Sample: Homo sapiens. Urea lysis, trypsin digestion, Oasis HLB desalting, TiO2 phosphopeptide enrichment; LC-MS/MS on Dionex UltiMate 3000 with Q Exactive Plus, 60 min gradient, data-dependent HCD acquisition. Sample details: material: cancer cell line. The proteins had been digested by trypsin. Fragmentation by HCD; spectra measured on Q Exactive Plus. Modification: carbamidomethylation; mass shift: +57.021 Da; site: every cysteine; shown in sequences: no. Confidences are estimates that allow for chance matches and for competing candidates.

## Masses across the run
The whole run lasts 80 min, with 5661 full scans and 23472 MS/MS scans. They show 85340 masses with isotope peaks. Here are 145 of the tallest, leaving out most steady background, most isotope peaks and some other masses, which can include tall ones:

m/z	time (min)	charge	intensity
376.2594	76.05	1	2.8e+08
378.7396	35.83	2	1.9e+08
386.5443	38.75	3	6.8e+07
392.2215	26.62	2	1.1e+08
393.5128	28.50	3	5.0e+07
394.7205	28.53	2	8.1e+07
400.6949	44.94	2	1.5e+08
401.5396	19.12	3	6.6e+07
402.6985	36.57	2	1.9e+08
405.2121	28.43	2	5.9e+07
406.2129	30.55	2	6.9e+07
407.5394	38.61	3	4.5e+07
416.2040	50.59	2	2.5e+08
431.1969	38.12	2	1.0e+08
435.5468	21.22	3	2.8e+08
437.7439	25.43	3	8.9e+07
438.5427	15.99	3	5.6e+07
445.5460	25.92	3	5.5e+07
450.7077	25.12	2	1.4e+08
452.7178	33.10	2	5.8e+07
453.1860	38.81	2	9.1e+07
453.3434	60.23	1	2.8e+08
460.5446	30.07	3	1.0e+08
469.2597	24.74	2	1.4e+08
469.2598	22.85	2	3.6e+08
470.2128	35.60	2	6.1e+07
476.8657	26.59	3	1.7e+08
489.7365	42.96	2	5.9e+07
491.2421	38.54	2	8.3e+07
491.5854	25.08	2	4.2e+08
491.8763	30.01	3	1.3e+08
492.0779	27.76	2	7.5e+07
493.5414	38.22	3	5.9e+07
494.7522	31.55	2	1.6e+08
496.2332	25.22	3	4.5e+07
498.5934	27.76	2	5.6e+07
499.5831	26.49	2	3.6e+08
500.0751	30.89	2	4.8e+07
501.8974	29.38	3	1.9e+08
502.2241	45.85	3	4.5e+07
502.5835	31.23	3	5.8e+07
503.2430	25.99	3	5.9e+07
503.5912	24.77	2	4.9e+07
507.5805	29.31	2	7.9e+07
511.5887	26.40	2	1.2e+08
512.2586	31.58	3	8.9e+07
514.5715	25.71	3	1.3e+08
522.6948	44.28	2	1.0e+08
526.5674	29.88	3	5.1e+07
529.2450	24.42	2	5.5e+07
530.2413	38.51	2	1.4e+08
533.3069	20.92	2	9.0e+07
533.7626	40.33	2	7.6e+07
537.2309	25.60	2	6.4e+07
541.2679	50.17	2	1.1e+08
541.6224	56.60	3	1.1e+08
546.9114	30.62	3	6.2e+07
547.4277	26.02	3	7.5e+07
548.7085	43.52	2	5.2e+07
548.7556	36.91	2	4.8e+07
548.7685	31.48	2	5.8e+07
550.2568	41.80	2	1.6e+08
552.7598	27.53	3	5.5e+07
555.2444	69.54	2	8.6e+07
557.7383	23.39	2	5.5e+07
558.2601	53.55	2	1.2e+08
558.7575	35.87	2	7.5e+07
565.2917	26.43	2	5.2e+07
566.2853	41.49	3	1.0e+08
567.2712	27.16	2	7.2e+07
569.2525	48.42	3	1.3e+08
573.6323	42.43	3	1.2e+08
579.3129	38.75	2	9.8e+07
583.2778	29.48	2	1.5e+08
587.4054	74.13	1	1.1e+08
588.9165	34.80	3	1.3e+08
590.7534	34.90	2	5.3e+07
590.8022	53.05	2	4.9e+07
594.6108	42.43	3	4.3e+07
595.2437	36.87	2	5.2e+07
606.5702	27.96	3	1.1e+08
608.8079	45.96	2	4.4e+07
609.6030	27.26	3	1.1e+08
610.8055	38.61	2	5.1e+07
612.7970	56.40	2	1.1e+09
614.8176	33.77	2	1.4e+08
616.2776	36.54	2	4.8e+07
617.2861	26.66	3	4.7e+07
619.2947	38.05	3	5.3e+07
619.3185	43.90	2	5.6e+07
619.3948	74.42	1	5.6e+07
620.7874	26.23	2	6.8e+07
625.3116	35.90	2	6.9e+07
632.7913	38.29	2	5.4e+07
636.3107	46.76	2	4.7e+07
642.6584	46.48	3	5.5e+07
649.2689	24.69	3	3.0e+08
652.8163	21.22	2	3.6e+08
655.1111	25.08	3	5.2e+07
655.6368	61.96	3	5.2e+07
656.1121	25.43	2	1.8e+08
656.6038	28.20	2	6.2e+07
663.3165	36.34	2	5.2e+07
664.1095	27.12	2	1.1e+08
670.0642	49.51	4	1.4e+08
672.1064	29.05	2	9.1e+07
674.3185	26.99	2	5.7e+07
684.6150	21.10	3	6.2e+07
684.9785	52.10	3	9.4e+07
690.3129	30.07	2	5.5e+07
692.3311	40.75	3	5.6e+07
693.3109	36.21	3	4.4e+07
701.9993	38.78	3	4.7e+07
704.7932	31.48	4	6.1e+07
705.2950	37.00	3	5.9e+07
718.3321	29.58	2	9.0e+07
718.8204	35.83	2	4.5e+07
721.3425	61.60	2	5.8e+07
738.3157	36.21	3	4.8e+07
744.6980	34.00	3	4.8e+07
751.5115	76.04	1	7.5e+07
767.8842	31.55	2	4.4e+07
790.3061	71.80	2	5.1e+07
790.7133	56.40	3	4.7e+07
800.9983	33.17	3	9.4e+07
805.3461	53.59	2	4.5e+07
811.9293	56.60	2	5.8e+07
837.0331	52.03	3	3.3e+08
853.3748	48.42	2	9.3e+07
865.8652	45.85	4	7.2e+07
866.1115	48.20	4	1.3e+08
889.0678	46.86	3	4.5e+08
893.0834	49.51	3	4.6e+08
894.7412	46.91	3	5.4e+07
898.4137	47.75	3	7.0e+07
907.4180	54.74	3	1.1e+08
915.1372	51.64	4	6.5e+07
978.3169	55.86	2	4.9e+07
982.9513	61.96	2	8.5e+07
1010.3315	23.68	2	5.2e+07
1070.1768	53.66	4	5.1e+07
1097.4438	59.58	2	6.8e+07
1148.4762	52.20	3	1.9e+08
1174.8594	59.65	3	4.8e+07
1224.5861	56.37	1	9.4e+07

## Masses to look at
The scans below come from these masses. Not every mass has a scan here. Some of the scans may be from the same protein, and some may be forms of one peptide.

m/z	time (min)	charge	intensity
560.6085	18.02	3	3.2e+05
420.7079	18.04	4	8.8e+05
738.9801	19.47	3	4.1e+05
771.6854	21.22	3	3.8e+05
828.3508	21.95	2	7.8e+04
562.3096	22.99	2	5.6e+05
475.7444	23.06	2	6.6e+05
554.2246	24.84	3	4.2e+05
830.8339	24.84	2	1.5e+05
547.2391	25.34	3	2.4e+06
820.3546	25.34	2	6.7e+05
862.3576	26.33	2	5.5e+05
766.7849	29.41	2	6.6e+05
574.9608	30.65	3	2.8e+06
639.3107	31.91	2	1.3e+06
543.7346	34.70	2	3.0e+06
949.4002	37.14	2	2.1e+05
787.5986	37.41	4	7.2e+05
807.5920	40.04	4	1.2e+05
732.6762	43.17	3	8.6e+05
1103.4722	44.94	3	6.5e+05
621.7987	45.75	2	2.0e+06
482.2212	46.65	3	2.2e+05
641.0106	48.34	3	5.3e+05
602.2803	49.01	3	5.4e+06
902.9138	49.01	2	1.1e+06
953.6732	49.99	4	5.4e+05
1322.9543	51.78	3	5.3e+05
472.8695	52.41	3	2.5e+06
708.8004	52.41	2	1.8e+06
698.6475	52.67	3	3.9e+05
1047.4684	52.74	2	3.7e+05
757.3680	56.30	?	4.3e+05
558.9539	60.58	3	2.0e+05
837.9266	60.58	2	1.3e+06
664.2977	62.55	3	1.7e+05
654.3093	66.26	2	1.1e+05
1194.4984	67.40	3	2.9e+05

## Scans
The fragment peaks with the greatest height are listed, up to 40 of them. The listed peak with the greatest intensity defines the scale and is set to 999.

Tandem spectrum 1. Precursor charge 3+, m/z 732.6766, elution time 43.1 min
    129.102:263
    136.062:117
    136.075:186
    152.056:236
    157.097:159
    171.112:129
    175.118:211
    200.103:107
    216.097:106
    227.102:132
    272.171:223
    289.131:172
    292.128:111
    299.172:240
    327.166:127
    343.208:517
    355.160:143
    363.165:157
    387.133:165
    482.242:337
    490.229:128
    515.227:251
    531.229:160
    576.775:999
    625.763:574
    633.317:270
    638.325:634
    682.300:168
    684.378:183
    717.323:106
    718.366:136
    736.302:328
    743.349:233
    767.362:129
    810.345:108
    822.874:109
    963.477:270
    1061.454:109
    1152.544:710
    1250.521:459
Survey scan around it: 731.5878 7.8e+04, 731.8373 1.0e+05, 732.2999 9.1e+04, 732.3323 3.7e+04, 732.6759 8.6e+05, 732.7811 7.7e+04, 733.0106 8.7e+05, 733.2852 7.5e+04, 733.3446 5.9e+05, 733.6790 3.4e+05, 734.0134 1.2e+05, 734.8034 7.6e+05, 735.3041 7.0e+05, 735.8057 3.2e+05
What it could be: {"VGTNYQAVIPECKPES[Phospho]PAR": "90%"}
Explained peaks: 129.102 a2, 136.075 Y immonium, 157.097 b2, 171.112 int. AV, 175.118 y1, 200.103 int. QA, 216.097 int. TN, 227.102 int. PE, 289.131 int. CK, 292.128 int. YQ, 299.172 int. QAV, 343.208 y3, 355.160 b4-NH3, 363.165 int. YQA, 387.133 int. PEC, 515.227 int. PECK, 576.775 y10-H3PO4 2+, 625.763 y10 2+, 633.317 y11-H3PO4 2+, 638.325 y6-H3PO4, 682.300 y11 2+, 717.323 b7-NH3, 718.366 y13-H3PO4 2+, 736.302 y6, 767.362 y13 2+, 822.874 y14-NH3 2+, 1152.544 y10-H3PO4, 1250.521 y10

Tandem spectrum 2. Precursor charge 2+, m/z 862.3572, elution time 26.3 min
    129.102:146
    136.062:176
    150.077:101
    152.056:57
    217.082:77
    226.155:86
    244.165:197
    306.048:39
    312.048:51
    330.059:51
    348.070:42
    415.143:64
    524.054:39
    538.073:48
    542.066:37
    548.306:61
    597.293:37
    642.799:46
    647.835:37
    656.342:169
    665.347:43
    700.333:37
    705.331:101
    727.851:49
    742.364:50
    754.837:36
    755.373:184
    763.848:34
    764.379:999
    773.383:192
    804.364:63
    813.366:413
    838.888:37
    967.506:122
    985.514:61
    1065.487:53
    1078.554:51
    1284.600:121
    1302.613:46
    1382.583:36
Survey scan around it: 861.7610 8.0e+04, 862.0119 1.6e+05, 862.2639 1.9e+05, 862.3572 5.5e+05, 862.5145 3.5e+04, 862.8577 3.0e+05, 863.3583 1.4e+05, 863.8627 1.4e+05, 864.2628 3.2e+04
What it could be: {"TDSEKPFRGS[Phospho]QS[Phospho]PK": "60%", "TDS[Phospho]EKPFRGSQS[Phospho]PK": "25%"}
The fragments leave the site open.
Explained peaks, assuming the first: 129.102 y1-H2O, 217.082 b2, 226.155 y2-H2O, 244.165 y2, 415.143 b4-H2O, 597.293 y10-H3PO4 2+, 705.331 y12-H3PO4 2+, 813.366 precursor-H3PO4 2+, 1065.487 y9-H3PO4, 1382.583 b12-H3PO4

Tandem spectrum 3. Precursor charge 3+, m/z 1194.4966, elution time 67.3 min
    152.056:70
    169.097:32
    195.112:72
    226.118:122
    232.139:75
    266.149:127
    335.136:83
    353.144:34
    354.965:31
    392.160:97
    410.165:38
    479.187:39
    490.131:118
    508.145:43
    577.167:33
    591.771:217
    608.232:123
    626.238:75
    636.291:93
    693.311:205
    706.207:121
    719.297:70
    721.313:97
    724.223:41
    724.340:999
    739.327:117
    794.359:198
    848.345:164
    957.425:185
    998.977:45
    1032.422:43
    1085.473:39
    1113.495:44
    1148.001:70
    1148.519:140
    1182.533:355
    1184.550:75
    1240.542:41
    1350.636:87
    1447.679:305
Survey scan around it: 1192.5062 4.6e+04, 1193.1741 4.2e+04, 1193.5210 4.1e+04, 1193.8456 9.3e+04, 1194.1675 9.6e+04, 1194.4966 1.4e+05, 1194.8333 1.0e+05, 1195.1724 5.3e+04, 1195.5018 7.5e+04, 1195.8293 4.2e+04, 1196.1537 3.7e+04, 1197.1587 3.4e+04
What it could be: {"QAS[Phospho]TGSELCSPSPGSGSFGEEPPAPQYTGPFCGR at M+2": "50%", "QAST[Phospho]GSELCSPSPGSGSFGEEPPAPQYTGPFCGR at M+2": "15%", "QASTGSELCS[Phospho]PSPGSGSFGEEPPAPQYTGPFCGR at M+2": "10%", "QASTGS[Phospho]ELCSPSPGSGSFGEEPPAPQYTGPFCGR at M+2": "10%"}
The fragments leave the site open.
Explained peaks, assuming the first: 169.097 int. PA, 195.112 int. PP, 226.118 int. PQ, 232.139 y2, 266.149 int. PPA, 508.145 b5-NH3, 591.771 y10 2+, 636.291 y5, 693.311 y6, 724.223 b7-NH3, 724.340 y13 2+, 794.359 y7, 957.425 y8, 1085.473 y9, 1148.001 y22 2+, 1182.533 y10, 1350.636 y12, 1447.679 y13

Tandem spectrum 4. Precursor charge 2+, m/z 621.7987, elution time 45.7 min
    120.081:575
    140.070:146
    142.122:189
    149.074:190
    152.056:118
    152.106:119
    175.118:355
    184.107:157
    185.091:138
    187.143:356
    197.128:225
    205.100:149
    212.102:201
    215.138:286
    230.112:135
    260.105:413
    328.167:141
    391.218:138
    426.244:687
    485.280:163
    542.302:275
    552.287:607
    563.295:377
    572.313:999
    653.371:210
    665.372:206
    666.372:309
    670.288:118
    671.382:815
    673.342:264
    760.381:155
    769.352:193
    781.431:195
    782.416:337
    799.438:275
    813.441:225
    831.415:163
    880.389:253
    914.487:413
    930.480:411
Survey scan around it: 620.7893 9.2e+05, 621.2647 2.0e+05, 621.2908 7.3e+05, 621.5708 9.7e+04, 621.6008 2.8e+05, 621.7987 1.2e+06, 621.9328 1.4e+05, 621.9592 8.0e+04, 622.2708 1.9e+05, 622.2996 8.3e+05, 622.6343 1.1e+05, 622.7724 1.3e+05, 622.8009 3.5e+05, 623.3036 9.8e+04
What it could be: {"LTMQVSS[Phospho]LQR": "90%", "LTMQVS[Phospho]SLQR": "5%"}
The fragments leave the site open.
Explained peaks, assuming the first: 175.118 y1, 187.143 a2, 197.128 b2-H2O, 215.138 b2, 328.167 b3-H2O, 485.280 y4-H3PO4, 572.313 y5-H3PO4, 670.288 y5, 671.382 y6-H3PO4, 769.352 y6, 799.438 y7-H3PO4, 880.389 y7-NH3, 930.480 y8-H3PO4

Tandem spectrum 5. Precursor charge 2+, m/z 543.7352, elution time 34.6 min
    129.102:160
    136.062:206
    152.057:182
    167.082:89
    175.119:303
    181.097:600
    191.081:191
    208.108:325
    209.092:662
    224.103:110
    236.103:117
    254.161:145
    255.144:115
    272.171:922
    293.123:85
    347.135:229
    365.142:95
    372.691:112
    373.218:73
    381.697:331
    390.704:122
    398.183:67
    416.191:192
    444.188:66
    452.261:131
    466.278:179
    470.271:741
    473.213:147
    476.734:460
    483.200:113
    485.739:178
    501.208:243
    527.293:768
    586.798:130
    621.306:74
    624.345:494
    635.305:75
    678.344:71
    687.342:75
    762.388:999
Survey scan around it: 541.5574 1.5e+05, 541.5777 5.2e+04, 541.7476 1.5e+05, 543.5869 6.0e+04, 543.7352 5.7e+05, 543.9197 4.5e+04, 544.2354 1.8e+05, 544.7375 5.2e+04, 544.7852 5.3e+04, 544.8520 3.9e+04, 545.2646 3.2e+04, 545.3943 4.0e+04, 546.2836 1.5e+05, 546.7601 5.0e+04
What it could be: {"[Gln->pyro-Glu]-QPSS[Phospho]PGPTPR": "90%", "[Gln->pyro-Glu]-QPS[Phospho]SPGPTPR": "10%"}
The fragments leave the site open.
Explained peaks, assuming the first: 175.119 y1, 181.097 a2, 191.081 b2-H2O, 209.092 b2, 254.161 y2-H2O, 255.144 y2-NH3, 272.171 y2, 365.142 b4-H3PO4, 373.218 y3, 390.704 y8-H3PO4 2+, 452.261 y4-H2O, 470.271 y4, 527.293 y5, 624.345 y6

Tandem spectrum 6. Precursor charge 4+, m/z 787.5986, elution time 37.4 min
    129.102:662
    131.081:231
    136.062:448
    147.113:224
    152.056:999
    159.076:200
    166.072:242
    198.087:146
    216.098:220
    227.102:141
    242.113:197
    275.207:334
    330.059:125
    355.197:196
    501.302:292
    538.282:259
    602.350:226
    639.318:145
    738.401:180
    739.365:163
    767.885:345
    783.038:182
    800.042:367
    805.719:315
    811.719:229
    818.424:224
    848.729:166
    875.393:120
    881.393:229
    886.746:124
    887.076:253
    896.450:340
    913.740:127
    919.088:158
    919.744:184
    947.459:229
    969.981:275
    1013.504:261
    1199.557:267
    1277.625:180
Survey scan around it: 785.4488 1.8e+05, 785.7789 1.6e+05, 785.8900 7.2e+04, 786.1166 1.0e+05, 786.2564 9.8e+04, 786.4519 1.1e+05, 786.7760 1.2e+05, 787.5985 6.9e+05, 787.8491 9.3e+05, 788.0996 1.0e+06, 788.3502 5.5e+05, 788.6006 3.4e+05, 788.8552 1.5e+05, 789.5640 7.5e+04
What it could be: {"ASTNNES[Phospho]SNHSFGSLGSLSDKESETPEKK": "40%", "ASTNNESS[Phospho]NHSFGSLGSLSDKESETPEKK": "35%", "AST[Phospho]NNESSNHSFGSLGSLSDKESETPEKK": "15%"}
The fragments leave the site open.
Explained peaks, assuming the first: 129.102 y1-H2O, 131.081 a2, 147.113 y1, 159.076 b2, 198.087 int. TN-H2O, 216.098 int. TN, 227.102 int. PE, 242.113 b3-H2O, 275.207 y2, 355.197 int. PEK, 501.302 y4, 538.282 y9 2+, 602.350 y5, 639.318 y11 2+, 739.365 y13 2+, 767.885 y14 2+, 818.424 y7, 896.450 y17 2+, 947.459 y8, 969.981 y18 2+, 1013.504 y19 2+, 1277.625 y11

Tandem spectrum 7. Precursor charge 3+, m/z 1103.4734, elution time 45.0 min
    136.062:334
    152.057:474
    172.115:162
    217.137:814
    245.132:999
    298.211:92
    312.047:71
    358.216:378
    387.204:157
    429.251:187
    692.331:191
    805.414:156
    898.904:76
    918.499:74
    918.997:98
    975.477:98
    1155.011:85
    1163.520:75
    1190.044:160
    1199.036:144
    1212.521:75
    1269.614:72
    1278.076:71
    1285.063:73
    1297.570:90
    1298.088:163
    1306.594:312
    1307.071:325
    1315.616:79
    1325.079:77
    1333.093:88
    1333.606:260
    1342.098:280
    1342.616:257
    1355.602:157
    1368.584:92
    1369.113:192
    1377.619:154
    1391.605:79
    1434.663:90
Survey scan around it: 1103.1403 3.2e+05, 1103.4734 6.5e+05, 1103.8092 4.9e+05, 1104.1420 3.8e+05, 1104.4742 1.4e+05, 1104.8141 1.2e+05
What it could be: {"MLLAAGSAASGNNHRDDDTAS[Phospho]VTS[Phospho]LNSSATGR at M+1": "40%", "MLLAAGSAASGNNHRDDDT[Phospho]ASVTS[Phospho]LNSSATGR at M+1": "20%", "MLLAAGSAASGNNHRDDDTAS[Phospho]VT[Phospho]SLNSSATGR at M+1": "10%", "MLLAAGSAASGNNHRDDDT[Phospho]ASVT[Phospho]SLNSSATGR at M+1": "5%"}
The fragments leave the site open.
Explained peaks, assuming the first: 217.137 a2, 245.132 b2, 298.211 int. LLA, 358.216 b3, 429.251 b4, 692.331 y7, 805.414 y8, 898.904 b18 2+, 975.477 y10-H3PO4, 1212.521 y23-H3PO4 2+

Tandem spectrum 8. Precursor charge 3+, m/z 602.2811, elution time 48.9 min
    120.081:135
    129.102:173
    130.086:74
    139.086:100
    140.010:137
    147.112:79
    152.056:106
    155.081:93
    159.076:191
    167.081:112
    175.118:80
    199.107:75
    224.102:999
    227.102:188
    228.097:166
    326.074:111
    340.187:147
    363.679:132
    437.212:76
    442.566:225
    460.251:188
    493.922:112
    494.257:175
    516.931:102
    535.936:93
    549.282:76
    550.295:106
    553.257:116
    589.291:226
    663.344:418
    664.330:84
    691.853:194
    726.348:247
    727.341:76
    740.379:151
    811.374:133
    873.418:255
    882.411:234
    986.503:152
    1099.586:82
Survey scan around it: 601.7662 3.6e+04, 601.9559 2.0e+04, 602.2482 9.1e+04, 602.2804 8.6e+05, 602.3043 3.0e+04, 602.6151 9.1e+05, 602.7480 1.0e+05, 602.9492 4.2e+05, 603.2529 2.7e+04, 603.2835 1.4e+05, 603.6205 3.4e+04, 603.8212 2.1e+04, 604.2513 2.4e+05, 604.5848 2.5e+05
What it could be: {"TGS[Phospho]PGPELLFHEGQQK": "95%"}
Explained peaks: 120.081 F immonium, 129.102 y1-H2O, 130.086 y1-NH3, 147.112 y1, 155.081 int. PG, 159.076 b2, 199.107 int. PE-CO, 227.102 int. PE, 228.097 b3-H3PO4, 326.074 b3, 340.187 int. PEL, 363.679 y6 2+, 437.212 y7 2+, 460.251 y4, 493.922 y13 3+, 494.257 int. PGPEL, 550.295 y9 2+, 589.291 y5, 663.344 y11 2+, 691.853 y12 2+, 726.348 y6, 740.379 y13 2+, 873.418 y7, 986.503 y8, 1099.586 y9

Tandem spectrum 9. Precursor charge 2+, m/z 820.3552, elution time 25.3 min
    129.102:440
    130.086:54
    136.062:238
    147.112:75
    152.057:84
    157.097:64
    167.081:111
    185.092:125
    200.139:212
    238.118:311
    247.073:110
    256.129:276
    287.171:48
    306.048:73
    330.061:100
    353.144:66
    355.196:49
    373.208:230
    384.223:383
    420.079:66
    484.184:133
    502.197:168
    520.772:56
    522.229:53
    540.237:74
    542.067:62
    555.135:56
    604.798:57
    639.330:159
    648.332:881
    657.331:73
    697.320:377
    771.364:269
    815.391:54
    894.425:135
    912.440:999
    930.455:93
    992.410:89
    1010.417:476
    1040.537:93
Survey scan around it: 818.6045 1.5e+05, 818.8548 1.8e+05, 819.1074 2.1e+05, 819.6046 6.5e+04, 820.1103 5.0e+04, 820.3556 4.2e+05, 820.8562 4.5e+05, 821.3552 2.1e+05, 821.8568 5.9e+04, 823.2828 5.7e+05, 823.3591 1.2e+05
What it could be: {"MDPSAKPSASQS[Phospho]PEK": "75%", "MDPSAKPSAS[Phospho]QSPEK": "20%"}
The fragments leave the site open.
Explained peaks, assuming the first: 129.102 y1-H2O, 130.086 y1-NH3, 147.112 y1, 157.097 int. PS-CO, 167.081 int. PS-H2O, 185.092 int. PS, 200.139 int. AK, 238.118 int. PSA-H2O, 247.073 b2, 256.129 int. PSA, 287.171 int. SAK, 355.196 y3-H2O, 373.208 y3, 384.223 int. PSAK, 484.184 b5-H2O, 502.197 b5, 520.772 y10-H3PO4 2+, 648.332 y13-H3PO4 2+, 697.320 y13 2+, 771.364 precursor-H3PO4 2+, 815.391 y8-H3PO4, 912.440 y9-H3PO4, 992.410 y9-H2O, 1010.417 y9, 1040.537 y10-H3PO4

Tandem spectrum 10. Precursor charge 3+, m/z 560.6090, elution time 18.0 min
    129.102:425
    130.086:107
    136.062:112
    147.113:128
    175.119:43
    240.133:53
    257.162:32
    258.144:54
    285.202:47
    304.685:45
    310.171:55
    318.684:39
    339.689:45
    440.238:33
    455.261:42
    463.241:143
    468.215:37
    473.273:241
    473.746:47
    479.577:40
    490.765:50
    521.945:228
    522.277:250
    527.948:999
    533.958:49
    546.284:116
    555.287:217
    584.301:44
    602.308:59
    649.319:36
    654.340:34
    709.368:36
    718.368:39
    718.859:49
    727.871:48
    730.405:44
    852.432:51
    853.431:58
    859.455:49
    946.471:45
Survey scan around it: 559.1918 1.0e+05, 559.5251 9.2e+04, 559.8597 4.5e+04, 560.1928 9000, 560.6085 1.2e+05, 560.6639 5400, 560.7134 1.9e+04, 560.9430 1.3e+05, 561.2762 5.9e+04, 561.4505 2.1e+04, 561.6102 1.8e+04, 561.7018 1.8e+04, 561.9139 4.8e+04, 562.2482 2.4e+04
What it could be: {"RKPS[Phospho]NASEKEPTQK": "98%"}
Explained peaks: 129.102 y1-H2O, 130.086 y1-NH3, 147.113 y1, 257.162 y2-H2O, 258.144 y2-NH3, 285.202 b2, 318.684 b6-H3PO4 2+, 455.261 y4-H2O, 473.273 y4, 473.746 y8 2+, 490.765 b9-H3PO4 2+, 527.948 precursor-H3PO4 3+, 555.287 b10-H3PO4 2+, 584.301 y5-H2O, 602.308 y5, 649.319 y12-H3PO4 2+, 654.340 b12-H3PO4 2+, 718.368 b13-H3PO4 2+, 730.405 y6, 852.432 b8-H3PO4, 859.455 y7, 946.471 y8

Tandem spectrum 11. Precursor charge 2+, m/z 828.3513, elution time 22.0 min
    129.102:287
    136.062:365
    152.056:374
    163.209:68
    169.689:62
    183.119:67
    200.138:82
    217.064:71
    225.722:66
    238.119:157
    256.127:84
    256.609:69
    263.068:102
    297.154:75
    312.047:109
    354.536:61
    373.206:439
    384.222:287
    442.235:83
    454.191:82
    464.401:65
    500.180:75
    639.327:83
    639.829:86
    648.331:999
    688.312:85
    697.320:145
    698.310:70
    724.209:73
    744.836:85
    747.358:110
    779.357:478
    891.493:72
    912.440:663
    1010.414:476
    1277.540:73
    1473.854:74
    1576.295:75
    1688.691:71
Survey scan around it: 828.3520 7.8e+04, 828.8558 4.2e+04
What it could be: {"M[Oxidation]DPSAKPSASQS[Phospho]PEK": "75%", "M[Oxidation]DPSAKPSAS[Phospho]QSPEK": "10%"}
The fragments leave the site open.
Explained peaks, assuming the first: 129.102 y1-H2O, 200.138 int. AK, 238.119 int. PSA-H2O, 256.127 int. PSA, 263.068 b2, 373.206 y3, 384.222 int. PSAK, 442.235 y4-H3PO4, 454.191 b5-CH4SO, 500.180 b5-H2O, 648.331 y13-H3PO4 2+, 688.312 y13-H2O 2+, 697.320 y13 2+, 779.357 precursor-H3PO4 2+, 912.440 y9-H3PO4, 1010.414 y9

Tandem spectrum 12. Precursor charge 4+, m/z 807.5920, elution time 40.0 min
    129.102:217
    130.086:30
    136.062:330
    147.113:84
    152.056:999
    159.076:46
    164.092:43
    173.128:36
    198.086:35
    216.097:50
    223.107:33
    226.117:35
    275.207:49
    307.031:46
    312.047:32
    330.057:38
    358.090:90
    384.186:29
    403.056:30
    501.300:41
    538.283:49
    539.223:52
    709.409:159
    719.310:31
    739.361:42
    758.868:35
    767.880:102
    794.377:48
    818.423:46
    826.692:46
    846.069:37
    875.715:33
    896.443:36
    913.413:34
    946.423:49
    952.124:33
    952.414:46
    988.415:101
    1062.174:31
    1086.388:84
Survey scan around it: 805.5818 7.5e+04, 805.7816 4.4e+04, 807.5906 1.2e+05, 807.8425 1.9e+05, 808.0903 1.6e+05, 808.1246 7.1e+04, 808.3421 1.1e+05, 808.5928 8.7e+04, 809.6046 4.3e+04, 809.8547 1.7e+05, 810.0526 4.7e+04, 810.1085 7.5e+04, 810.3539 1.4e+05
What it could be: {"ASTNNES[Phospho]SNHS[Phospho]FGSLGSLSDKESETPEKK": "15%", "ASTNNES[Phospho]S[Phospho]NHSFGSLGSLSDKESETPEKK": "10%", "ASTNNESS[Phospho]NHS[Phospho]FGSLGSLSDKESETPEKK": "10%", "AST[Phospho]NNESSNHS[Phospho]FGSLGSLSDKESETPEKK": "10%"}
The fragments leave the site open.
Explained peaks, assuming the first: 129.102 y1-H2O, 130.086 y1-NH3, 147.113 y1, 159.076 b2, 275.207 y2, 501.300 y4, 538.283 y9 2+, 739.361 y13 2+, 758.868 y14-H2O 2+, 767.880 y14 2+, 818.423 y7, 896.443 y17 2+

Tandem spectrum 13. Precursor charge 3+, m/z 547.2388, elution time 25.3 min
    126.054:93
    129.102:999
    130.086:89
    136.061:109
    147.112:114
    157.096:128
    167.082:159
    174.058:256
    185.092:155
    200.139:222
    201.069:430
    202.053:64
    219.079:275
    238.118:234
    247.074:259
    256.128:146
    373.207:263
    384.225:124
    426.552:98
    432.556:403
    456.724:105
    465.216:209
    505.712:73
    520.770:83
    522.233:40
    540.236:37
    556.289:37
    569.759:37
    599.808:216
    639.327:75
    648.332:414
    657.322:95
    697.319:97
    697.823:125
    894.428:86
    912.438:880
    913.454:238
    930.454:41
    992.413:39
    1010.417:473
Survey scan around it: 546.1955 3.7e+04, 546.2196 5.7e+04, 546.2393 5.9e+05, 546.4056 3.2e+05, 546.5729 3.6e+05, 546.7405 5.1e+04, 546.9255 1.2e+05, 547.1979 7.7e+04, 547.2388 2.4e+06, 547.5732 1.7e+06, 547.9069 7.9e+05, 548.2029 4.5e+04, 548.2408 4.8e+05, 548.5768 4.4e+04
What it could be: {"MDPSAKPSASQS[Phospho]PEK": "70%", "MDPSAKPSAS[Phospho]QSPEK": "20%"}
The fragments leave the site open.
Explained peaks, assuming the first: 129.102 y1-H2O, 130.086 y1-NH3, 147.112 y1, 157.096 int. PS-CO, 167.082 int. PS-H2O, 185.092 int. PS, 200.139 int. AK, 219.079 a2, 238.118 int. PSA-H2O, 247.074 b2, 256.128 int. PSA, 373.207 y3, 384.225 int. PSAK, 456.724 y9-H3PO4 2+, 465.216 y13 3+, 505.712 y9 2+, 520.770 y10-H3PO4 2+, 556.289 y11-H3PO4 2+, 569.759 y10 2+, 599.808 y12-H3PO4 2+, 648.332 y13-H3PO4 2+, 657.322 y6-H3PO4, 697.319 y13 2+, 697.823 y13 2+ iso1, 912.438 y9-H3PO4, 992.413 y9-H2O, 1010.417 y9

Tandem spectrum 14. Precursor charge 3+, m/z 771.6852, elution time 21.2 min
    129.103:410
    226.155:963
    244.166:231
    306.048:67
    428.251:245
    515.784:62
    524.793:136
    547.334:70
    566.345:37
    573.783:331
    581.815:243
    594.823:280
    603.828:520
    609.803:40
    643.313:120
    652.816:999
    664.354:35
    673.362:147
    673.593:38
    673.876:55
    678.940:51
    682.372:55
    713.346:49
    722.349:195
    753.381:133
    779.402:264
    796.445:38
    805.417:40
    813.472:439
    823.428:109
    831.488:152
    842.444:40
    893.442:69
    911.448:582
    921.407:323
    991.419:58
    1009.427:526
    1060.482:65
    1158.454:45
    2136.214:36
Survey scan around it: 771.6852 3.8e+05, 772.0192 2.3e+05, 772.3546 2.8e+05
What it could be: no reliable match

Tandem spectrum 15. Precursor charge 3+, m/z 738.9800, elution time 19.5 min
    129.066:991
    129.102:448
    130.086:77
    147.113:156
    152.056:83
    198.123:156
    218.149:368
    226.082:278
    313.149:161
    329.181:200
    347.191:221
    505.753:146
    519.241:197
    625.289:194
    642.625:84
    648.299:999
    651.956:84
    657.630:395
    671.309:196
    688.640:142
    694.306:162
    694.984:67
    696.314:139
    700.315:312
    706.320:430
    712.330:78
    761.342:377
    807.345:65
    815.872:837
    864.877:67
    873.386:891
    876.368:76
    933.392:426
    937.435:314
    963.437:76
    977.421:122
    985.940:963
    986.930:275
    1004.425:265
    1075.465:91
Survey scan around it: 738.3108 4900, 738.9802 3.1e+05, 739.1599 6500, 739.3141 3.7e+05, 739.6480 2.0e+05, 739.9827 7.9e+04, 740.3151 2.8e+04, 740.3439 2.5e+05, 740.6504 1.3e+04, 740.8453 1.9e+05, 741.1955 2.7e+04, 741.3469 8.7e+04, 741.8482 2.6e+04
What it could be: {"S[Phospho]SSKDSRPSQAAGDNQGDEAK": "55%", "SS[Phospho]SKDSRPSQAAGDNQGDEAK": "25%", "SSS[Phospho]KDSRPSQAAGDNQGDEAK": "15%"}
The fragments leave the site open.
Explained peaks, assuming the first: 129.066 int. AG, 129.102 y1-H2O, 130.086 y1-NH3, 147.113 y1, 218.149 y2, 313.149 int. PSQ, 329.181 y3-H2O, 347.191 y3, 519.241 y5, 625.289 y18 3+, 694.306 y14 2+, 706.320 precursor-H3PO4 3+, 761.342 y7, 815.872 y16 2+, 864.877 y17-NH3 2+, 873.386 y17 2+, 876.368 y8, 933.392 y9, 937.435 y18 2+, 1004.425 y10, 1075.465 y11

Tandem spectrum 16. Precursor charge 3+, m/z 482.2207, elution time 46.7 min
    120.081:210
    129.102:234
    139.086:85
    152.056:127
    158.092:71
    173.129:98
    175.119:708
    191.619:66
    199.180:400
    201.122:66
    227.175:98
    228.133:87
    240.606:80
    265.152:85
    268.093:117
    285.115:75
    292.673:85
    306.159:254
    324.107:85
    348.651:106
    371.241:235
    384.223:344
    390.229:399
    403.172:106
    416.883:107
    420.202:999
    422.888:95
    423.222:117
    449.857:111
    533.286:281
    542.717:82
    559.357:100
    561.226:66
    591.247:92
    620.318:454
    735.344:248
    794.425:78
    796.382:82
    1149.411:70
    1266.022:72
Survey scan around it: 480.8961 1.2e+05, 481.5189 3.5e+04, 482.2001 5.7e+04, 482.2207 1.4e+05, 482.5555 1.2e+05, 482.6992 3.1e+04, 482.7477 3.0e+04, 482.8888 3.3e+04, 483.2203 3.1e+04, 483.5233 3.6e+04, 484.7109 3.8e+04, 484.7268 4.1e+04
What it could be: {"ILS[Phospho]QSTDSLNMR": "55%", "ILSQS[Phospho]TDSLNMR": "35%", "ILSQST[Phospho]DSLNMR": "5%"}
The fragments leave the site open.
Explained peaks, assuming the first: 158.092 y1-NH3, 173.129 int. SL-CO, 175.119 y1, 199.180 a2, 201.122 int. SL, 227.175 b2, 228.133 int. LN, 306.159 y2, 403.172 y3-NH3, 420.202 y3, 533.286 y4, 591.247 b5-H2O, 620.318 y5, 735.344 y6

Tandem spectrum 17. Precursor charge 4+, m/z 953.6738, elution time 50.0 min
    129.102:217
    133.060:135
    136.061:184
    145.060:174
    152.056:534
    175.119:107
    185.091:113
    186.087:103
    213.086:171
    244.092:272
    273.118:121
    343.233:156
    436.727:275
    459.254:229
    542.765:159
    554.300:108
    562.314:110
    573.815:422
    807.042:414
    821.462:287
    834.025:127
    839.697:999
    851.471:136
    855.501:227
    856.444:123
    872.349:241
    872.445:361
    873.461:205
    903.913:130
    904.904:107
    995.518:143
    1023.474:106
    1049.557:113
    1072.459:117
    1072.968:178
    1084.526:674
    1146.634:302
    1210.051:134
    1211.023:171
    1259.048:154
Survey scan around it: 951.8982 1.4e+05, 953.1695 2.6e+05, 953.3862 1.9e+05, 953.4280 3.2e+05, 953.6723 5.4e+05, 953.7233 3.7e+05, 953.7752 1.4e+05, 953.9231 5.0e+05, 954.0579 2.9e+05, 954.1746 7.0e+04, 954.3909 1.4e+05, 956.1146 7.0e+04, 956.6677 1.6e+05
What it could be: {"KYTLENKEEGS[Phospho]LS[Phospho]DTEADAVSGQLPDPTTNPSAGK at M+2": "10%", "KYT[Phospho]LENKEEGS[Phospho]LSDTEADAVSGQLPDPTTNPSAGK at M+2": "5%", "KY[Phospho]TLENKEEGS[Phospho]LSDTEADAVSGQLPDPTTNPSAGK at M+2": "5%", "KYT[Phospho]LENKEEGSLS[Phospho]DTEADAVSGQLPDPTTNPSAGK at M+2": "5%"}
The fragments leave the site open.
Explained peaks, assuming the first: 129.102 y1-H2O, 273.118 int. SGQ, 436.727 y9 2+, 459.254 y5, 542.765 y11 2+, 872.445 y9, 1072.459 b19-H3PO4 2+, 1072.968 b19-H3PO4 2+ iso1, 1084.526 y11

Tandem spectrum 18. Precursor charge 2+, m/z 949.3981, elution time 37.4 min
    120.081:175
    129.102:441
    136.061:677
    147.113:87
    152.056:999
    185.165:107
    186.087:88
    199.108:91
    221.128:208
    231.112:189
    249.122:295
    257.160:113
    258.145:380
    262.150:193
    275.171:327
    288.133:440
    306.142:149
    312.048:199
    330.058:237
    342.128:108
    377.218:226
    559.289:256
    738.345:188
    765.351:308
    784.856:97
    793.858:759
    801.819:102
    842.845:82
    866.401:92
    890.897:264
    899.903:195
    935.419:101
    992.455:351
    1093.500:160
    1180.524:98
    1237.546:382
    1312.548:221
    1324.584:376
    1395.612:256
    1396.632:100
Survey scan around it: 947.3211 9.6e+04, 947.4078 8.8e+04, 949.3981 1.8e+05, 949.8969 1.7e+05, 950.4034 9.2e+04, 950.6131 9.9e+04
What it could be: {"FTGVASGSTGS[Phospho]TGSCSVGAK": "85%"}
Explained peaks: 120.081 F immonium, 129.102 y1-H2O, 147.113 y1, 221.128 a2, 231.112 b2-H2O, 249.122 b2, 257.160 y3-H2O, 258.145 y3-NH3, 275.171 y3, 288.133 b3-H2O, 306.142 b3, 765.351 y8, 866.401 y9, 935.419 y10-H3PO4, 1093.500 y12-H3PO4, 1180.524 y13-H3PO4, 1237.546 y14-H3PO4, 1324.584 y15-H3PO4, 1395.612 y16-H3PO4

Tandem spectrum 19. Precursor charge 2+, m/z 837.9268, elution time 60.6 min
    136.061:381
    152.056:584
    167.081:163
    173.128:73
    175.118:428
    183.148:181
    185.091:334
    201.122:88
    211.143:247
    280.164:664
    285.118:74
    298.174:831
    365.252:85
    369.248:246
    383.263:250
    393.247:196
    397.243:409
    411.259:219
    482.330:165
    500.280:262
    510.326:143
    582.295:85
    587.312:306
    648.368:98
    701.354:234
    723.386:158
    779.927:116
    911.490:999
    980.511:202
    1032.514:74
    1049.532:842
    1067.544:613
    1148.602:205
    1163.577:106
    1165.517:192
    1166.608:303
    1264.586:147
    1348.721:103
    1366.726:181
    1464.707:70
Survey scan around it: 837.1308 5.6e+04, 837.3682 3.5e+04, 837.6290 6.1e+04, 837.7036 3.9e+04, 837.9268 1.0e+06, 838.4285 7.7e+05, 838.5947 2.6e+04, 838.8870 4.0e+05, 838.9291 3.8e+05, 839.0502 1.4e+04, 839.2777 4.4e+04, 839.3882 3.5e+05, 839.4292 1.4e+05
What it could be: {"IPSIVSS[Phospho]PLNSPLDR": "98%"}
Explained peaks: 167.081 int. PS-H2O, 173.128 int. SI-CO, 175.118 y1, 183.148 a2, 185.091 int. PS, 201.122 int. SI, 211.143 b2, 280.164 b3-H2O, 298.174 b3, 383.263 a4, 393.247 b4-H2O, 397.243 int. PSIV, 411.259 b4, 482.330 a5, 500.280 y4, 510.326 b5, 587.312 y5, 701.354 y6, 911.490 y8, 980.511 y9-H3PO4, 1067.544 y10-H3PO4, 1165.517 y10, 1166.608 y11-H3PO4, 1264.586 y11, 1366.726 y13-H3PO4, 1464.707 y13

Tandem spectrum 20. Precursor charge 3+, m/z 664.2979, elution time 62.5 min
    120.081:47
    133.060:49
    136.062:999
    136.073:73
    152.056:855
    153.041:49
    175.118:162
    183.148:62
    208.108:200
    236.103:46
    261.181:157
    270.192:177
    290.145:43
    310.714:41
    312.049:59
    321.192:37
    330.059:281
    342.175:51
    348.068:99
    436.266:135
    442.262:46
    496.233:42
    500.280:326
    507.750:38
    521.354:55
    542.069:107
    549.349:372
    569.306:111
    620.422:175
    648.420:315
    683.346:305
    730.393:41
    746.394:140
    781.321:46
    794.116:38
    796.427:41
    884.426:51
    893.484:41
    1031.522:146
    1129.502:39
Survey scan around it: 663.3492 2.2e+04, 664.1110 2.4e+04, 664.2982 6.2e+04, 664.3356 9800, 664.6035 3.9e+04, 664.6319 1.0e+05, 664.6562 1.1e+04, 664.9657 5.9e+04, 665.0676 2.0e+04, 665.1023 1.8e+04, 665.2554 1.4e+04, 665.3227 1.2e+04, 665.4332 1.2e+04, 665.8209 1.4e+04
What it could be: {"RIPS[Phospho]IVSS[Phospho]PLNS[Phospho]PLDR": "85%", "RIPS[Phospho]IVS[Phospho]SPLNS[Phospho]PLDR": "15%"}
The fragments leave the site open.
Explained peaks, assuming the first: 175.118 y1, 270.192 b2, 290.145 y2, 342.175 y6-H3PO4 2+, 436.266 b4-H3PO4, 496.233 y8 2+, 500.280 y4, 549.349 b5-H3PO4, 569.306 y5-H3PO4, 648.420 b6-H3PO4, 683.346 y6-H3PO4, 746.394 b6, 781.321 y6, 796.427 y7-H3PO4, 893.484 y8-H3PO4

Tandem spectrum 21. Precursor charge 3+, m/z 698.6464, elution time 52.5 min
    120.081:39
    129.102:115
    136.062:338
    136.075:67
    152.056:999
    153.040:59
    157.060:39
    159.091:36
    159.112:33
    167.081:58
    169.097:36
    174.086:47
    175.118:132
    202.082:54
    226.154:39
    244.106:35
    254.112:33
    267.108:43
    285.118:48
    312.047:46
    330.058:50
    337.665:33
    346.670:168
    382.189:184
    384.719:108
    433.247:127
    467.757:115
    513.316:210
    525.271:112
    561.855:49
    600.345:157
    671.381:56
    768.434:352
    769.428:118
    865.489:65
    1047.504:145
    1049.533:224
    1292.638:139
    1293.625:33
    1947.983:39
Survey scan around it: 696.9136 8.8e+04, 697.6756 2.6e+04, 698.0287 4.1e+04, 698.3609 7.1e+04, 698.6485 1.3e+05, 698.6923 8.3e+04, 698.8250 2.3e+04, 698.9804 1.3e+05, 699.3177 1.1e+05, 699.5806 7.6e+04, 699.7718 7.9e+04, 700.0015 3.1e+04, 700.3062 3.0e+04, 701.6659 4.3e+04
What it could be: {"NSTGGTSVGWDS[Phospho]PPASPLQR": "99%"}
Explained peaks: 159.091 W immonium, 169.097 int. PA, 174.086 a2, 175.118 y1, 202.082 b2, 244.106 int. GW, 285.118 b3-H2O, 384.719 y7 2+, 433.247 y8 2+, 467.757 y9-H3PO4 2+, 513.316 y4, 525.271 y10-H3PO4 2+, 600.345 y5, 671.381 y6, 768.434 y7, 865.489 y8, 1049.533 y10-H3PO4, 1292.638 y12-H3PO4

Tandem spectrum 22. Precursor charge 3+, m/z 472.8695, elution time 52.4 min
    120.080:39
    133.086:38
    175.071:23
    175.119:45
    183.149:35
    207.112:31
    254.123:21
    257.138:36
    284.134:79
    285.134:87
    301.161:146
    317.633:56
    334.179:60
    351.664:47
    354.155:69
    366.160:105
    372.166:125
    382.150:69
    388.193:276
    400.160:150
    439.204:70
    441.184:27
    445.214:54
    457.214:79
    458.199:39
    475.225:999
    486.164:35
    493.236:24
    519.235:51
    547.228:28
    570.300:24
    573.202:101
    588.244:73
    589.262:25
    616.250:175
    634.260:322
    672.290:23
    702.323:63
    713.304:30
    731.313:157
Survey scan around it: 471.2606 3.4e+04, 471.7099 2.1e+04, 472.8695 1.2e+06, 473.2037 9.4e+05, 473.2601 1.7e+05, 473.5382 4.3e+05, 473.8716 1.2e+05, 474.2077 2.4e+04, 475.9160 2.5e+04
What it could be: {"SFHFDPLSSGS[Phospho]R": "90%", "SFHFDPLSS[Phospho]GSR": "10%"}
The fragments leave the site open.
Explained peaks, assuming the first: 120.080 F immonium, 175.071 int. SS, 175.119 y1, 207.112 a2, 257.138 int. FH-CO, 285.134 int. FH, 301.161 y3-H3PO4, 317.633 b5 2+, 354.155 b3-H2O, 366.160 b6 2+, 372.166 b3, 388.193 y4-H3PO4, 400.160 int. HFD, 457.214 b8-H2O 2+, 475.225 y5-H3PO4, 519.235 b4, 547.228 int. FHFD, 573.202 y5, 616.250 b5-H2O, 634.260 b5, 713.304 b6-H2O, 731.313 b6

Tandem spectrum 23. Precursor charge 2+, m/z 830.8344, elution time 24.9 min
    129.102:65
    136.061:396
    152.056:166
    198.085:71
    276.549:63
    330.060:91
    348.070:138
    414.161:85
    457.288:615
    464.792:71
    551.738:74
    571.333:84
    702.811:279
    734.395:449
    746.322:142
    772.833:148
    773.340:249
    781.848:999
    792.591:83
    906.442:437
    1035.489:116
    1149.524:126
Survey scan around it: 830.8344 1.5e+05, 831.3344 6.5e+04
What it could be: {"ASGS[Phospho]ENEGDYNPGRK": "95%"}
Explained peaks: 129.102 y1-H2O, 198.085 b3-H2O, 414.161 b5-H3PO4, 457.288 y4, 571.333 y5, 702.811 y13-H3PO4 2+, 734.395 y6, 746.322 y14-H3PO4 2+, 781.848 precursor-H3PO4 2+, 906.442 y8, 1035.489 y9, 1149.524 y10

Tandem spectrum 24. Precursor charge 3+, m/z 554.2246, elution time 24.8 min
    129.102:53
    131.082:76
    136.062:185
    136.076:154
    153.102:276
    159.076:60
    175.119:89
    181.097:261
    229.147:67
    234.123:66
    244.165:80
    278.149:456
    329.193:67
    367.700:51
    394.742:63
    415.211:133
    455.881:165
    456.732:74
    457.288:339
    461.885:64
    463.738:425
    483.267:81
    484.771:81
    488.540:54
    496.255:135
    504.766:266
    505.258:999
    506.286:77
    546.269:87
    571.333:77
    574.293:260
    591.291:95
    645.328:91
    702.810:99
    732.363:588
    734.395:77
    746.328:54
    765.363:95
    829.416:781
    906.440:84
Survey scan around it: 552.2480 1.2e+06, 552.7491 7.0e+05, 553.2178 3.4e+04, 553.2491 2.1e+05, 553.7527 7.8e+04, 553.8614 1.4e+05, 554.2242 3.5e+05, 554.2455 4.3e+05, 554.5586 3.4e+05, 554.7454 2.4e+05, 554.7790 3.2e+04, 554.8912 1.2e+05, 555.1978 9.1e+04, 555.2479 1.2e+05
Same neutral mass as scan 23, at another charge and at about the same time. The peaks in common include scan 23's y4, y5, y6 and y8.
What it could be: {"ASGS[Phospho]ENEGDYNPGRK": "90%"}
Explained peaks: 129.102 y1-H2O, 131.082 a2, 136.076 Y immonium, 159.076 b2, 229.147 y4 2+, 367.700 y6 2+, 457.288 y4, 571.333 y5, 702.810 y13-H3PO4 2+, 734.395 y6, 746.328 y14-H3PO4 2+, 906.440 y8

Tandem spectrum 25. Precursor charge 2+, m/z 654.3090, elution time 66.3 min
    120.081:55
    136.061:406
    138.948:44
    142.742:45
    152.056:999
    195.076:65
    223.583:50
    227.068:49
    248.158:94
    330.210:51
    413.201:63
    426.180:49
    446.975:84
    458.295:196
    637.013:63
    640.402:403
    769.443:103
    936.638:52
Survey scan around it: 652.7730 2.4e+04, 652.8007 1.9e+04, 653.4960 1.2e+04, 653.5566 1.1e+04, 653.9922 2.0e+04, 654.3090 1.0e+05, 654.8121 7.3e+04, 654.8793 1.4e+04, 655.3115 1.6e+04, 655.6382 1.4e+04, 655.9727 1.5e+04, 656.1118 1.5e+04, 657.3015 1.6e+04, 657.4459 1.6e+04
What it could be: {"[Gln->pyro-Glu]-QTDLELS[Phospho]PLTK": "90%"}
Explained peaks: 195.076 b2-H2O, 248.158 y2, 458.295 y4, 640.402 y6-H3PO4, 769.443 y7-H3PO4

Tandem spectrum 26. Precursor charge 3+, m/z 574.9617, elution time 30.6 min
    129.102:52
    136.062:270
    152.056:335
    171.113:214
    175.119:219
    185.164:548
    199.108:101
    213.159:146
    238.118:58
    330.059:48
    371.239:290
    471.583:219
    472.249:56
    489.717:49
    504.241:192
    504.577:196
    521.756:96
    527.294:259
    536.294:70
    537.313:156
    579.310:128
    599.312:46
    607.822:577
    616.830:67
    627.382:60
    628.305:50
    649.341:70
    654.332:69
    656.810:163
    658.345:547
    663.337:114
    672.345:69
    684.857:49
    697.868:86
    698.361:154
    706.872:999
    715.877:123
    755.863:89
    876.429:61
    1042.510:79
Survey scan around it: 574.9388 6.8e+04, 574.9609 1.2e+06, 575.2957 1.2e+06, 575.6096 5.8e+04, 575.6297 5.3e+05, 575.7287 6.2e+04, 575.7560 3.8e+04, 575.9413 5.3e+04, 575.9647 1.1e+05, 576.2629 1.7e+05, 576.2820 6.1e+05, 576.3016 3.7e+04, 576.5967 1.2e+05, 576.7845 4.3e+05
What it could be: {"LVPTGPTHREPS[Phospho]PVR": "98%"}
Explained peaks: 171.113 int. PT-CO, 175.119 y1, 185.164 a2, 199.108 int. PT, 213.159 b2, 371.239 y3, 504.241 y13 3+, 504.577 y13 3+ iso1, 537.313 y5-H3PO4, 579.310 y10-H3PO4 2+, 607.822 y11-H3PO4 2+, 628.305 y10 2+, 656.810 y11 2+, 658.345 y12-H3PO4 2+, 706.872 y13-H3PO4 2+, 755.863 y13 2+

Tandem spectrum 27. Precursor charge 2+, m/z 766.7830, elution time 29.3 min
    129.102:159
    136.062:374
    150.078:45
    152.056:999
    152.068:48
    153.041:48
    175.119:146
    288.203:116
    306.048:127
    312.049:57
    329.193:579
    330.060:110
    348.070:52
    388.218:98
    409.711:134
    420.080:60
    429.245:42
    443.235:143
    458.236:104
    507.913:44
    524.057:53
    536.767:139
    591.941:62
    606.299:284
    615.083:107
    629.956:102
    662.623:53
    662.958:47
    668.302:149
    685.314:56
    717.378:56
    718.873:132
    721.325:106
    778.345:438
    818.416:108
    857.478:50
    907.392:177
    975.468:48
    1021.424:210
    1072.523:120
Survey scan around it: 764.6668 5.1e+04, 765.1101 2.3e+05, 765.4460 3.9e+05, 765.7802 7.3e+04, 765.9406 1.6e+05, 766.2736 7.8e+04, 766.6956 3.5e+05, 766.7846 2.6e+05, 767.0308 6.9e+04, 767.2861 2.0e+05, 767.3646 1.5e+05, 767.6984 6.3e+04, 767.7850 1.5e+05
Compared with scan 24, the neutral mass is about 128.10 Da lighter. Moved by the same mass: that scan's y4 to 329.193 (y3 here), y5 to 443.235 (y4 here), y6 to 606.299 (y5 here), y8 to 778.345 (y7 here).
What it could be: {"ASGS[Phospho]ENEGDYNPGR": "65%", "AS[Phospho]GSENEGDYNPGR": "35%"}
The fragments leave the site open.
Explained peaks, assuming the first: 175.119 y1, 329.193 y3, 443.235 y4, 606.299 y5, 721.325 y6, 778.345 y7, 907.392 y8, 1021.424 y9

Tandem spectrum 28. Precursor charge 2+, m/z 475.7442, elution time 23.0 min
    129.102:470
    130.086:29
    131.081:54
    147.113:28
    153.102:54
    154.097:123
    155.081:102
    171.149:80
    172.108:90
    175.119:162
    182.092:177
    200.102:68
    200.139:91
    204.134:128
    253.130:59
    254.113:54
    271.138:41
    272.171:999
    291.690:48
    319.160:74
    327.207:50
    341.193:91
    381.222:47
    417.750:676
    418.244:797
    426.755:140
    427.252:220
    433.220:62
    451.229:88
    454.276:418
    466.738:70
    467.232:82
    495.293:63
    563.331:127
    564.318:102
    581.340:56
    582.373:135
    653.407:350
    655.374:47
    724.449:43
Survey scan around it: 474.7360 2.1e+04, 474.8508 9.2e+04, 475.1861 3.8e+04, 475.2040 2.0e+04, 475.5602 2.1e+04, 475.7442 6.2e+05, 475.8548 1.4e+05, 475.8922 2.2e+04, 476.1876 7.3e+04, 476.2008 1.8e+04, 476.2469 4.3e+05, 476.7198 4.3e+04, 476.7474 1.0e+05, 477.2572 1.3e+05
What it could be: {"QAAKLS[Phospho]PR": "99%"}
Explained peaks: 172.108 a2, 175.119 y1, 182.092 b2-H2O, 200.102 b2, 200.139 int. AK, 253.130 b3-H2O, 254.113 b3-NH3, 271.138 b3, 272.171 y2, 291.690 y5-H3PO4 2+, 327.207 y6-H3PO4 2+, 341.193 y3-H3PO4, 381.222 b4-H2O, 426.755 precursor-H3PO4 2+, 454.276 y4-H3PO4, 466.738 precursor-H2O 2+, 467.232 precursor-NH3 2+, 495.293 b5-NH3, 581.340 b6-H3PO4, 582.373 y5-H3PO4, 653.407 y6-H3PO4, 724.449 y7-H3PO4

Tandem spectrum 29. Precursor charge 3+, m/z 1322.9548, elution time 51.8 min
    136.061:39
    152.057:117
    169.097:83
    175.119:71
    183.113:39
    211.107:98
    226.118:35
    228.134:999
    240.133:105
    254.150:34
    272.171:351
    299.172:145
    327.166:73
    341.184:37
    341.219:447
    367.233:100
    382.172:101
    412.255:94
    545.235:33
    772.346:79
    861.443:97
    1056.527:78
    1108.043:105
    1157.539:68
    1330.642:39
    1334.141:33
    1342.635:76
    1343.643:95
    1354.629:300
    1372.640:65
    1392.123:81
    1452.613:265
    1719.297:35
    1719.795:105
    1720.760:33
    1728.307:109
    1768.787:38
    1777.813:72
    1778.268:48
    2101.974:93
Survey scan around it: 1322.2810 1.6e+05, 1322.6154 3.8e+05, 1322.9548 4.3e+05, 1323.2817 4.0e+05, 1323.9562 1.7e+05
What it could be: {"LNLAPAATTSNEPSGNNPPTHLSLDPTNAENTASQS[Phospho]PR at M+2": "50%", "LNLAPAATTSNEPSGNNPPTHLSLDPTNAENTAS[Phospho]QSPR at M+2": "5%"}
The fragments leave the site open.
Explained peaks, assuming the first: 169.097 int. AP, 175.119 y1, 211.107 b2-NH3, 228.134 b2, 240.133 int. APA, 272.171 y2, 299.172 int. NLA, 341.184 int. PAAT, 341.219 b3, 412.255 b4, 1108.043 y21-H3PO4 2+, 1342.635 y26-H3PO4 2+, 1354.629 y13-H3PO4, 1452.613 y13, 1728.307 y34-H3PO4 2+, 1768.787 y34-NH3 2+

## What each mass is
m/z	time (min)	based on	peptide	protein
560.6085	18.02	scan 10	RKPS[Phospho]NASEKEPTQK	SASH3
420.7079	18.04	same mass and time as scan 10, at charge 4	RKPS[Phospho]NASEKEPTQK	SASH3
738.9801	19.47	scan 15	S[Phospho]SSKDSRPSQAAGDNQGDEAK (site uncertain)	THRAP3
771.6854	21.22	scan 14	unassigned	-
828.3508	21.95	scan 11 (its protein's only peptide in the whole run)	M[Oxidation]DPSAKPSASQS[Phospho]PEK (site uncertain)	SOX11 (rests on one peptide)
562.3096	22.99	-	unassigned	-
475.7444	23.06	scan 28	QAAKLS[Phospho]PR	NUP153
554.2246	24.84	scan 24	ASGS[Phospho]ENEGDYNPGRK	TOP2B
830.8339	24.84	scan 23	ASGS[Phospho]ENEGDYNPGRK	TOP2B
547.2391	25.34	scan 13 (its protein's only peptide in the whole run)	MDPSAKPSASQS[Phospho]PEK (site uncertain)	SOX11 (rests on one peptide)
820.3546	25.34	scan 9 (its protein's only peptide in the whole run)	MDPSAKPSASQS[Phospho]PEK (site uncertain)	SOX11 (rests on one peptide)
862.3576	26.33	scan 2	TDSEKPFRGS[Phospho]QS[Phospho]PK (site uncertain)	THRAP3
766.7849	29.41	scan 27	ASGS[Phospho]ENEGDYNPGR (site uncertain)	TOP2B
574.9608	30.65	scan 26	LVPTGPTHREPS[Phospho]PVR	ZDHHC5
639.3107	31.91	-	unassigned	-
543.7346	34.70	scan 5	[Gln->pyro-Glu]-QPSS[Phospho]PGPTPR (site uncertain)	SNTA1
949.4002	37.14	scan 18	FTGVASGSTGS[Phospho]TGSCSVGAK	TLK1
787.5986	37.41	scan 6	ASTNNES[Phospho]SNHSFGSLGSLSDKESETPEKK (site uncertain)	TLK1
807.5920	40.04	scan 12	ASTNNES[Phospho]SNHS[Phospho]FGSLGSLSDKESETPEKK (only a guess)	TLK1, if the peptide is right
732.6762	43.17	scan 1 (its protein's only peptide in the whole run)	VGTNYQAVIPECKPES[Phospho]PAR	RCOR2 (rests on one peptide)
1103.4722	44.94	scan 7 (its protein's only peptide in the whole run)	MLLAAGSAASGNNHRDDDTAS[Phospho]VTS[Phospho]LNSSATGR at M+1 (only a guess)	TAF1, if the peptide is right (rests on one peptide)
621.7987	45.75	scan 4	LTMQVSS[Phospho]LQR (site uncertain)	DEK
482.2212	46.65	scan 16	ILS[Phospho]QSTDSLNMR (site uncertain)	ARHGEF2
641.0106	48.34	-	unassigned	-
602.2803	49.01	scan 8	TGS[Phospho]PGPELLFHEGQQK	ZMYM3
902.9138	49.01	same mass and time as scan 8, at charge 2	TGS[Phospho]PGPELLFHEGQQK	ZMYM3
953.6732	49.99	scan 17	KYTLENKEEGS[Phospho]LS[Phospho]DTEADAVSGQLPDPTTNPSAGK at M+2 (only a guess)	LRRC47, if the peptide is right
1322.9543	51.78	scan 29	LNLAPAATTSNEPSGNNPPTHLSLDPTNAENTASQS[Phospho]PR at M+2 (uncertain)	DAXX, if the peptide is right
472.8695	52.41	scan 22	SFHFDPLSSGS[Phospho]R (site uncertain)	ZDHHC5
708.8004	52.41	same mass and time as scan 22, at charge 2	SFHFDPLSSGS[Phospho]R (site uncertain)	ZDHHC5
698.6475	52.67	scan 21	NSTGGTSVGWDS[Phospho]PPASPLQR	SNTA1
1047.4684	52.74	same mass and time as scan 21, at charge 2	NSTGGTSVGWDS[Phospho]PPASPLQR	SNTA1
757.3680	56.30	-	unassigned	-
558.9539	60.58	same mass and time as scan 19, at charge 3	IPSIVSS[Phospho]PLNSPLDR	NUP153
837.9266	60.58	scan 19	IPSIVSS[Phospho]PLNSPLDR	NUP153
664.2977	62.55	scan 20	RIPS[Phospho]IVSS[Phospho]PLNS[Phospho]PLDR (site uncertain)	NUP153
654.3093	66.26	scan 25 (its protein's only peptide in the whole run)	[Gln->pyro-Glu]-QTDLELS[Phospho]PLTK	SKA2 (rests on one peptide)
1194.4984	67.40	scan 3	QAS[Phospho]TGSELCSPSPGSGSFGEEPPAPQYTGPFCGR at M+2 (site uncertain)	SASH3

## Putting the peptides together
- Scans 2 and 15: 2 peptides of Thyroid hormone receptor-associated protein 3 (THRAP3, Q9Y2W1). These scans cover residues 182-202 and 397-410 of its 955 residues.
- Scans 3 and 10: 2 peptides of SAM and SH3 domain-containing protein 3 (SASH3, O75995). These scans cover residues 4-17 and 144-177 of its 380 residues.
- Scans 5 and 21: 2 peptides of Alpha-1-syntrophin (SNTA1, Q13424). These scans cover residues 178-207 of its 505 residues.
- Scans 6 and 18: 2 peptides of Serine/threonine-protein kinase tousled-like 1 (TLK1, Q9UKI8). These scans cover residues 67-115 of its 766 residues. Scan 12 may belong here too.
- Scans 19, 20 and 28: 3 peptides of Nuclear pore complex protein Nup153 (NUP153, P49790). These scans cover residues 327-342 and 682-689 of its 1475 residues.
- Scans 22 and 26: 2 peptides of Palmitoyltransferase ZDHHC5 (ZDHHC5, Q9C0B5). These scans cover residues 415-426 and 518-532 of its 715 residues.
- Scans 23, 24 and 27: 2 peptides of DNA topoisomerase 2-beta (TOP2B, Q02880). These scans cover residues 1549-1563 of its 1626 residues.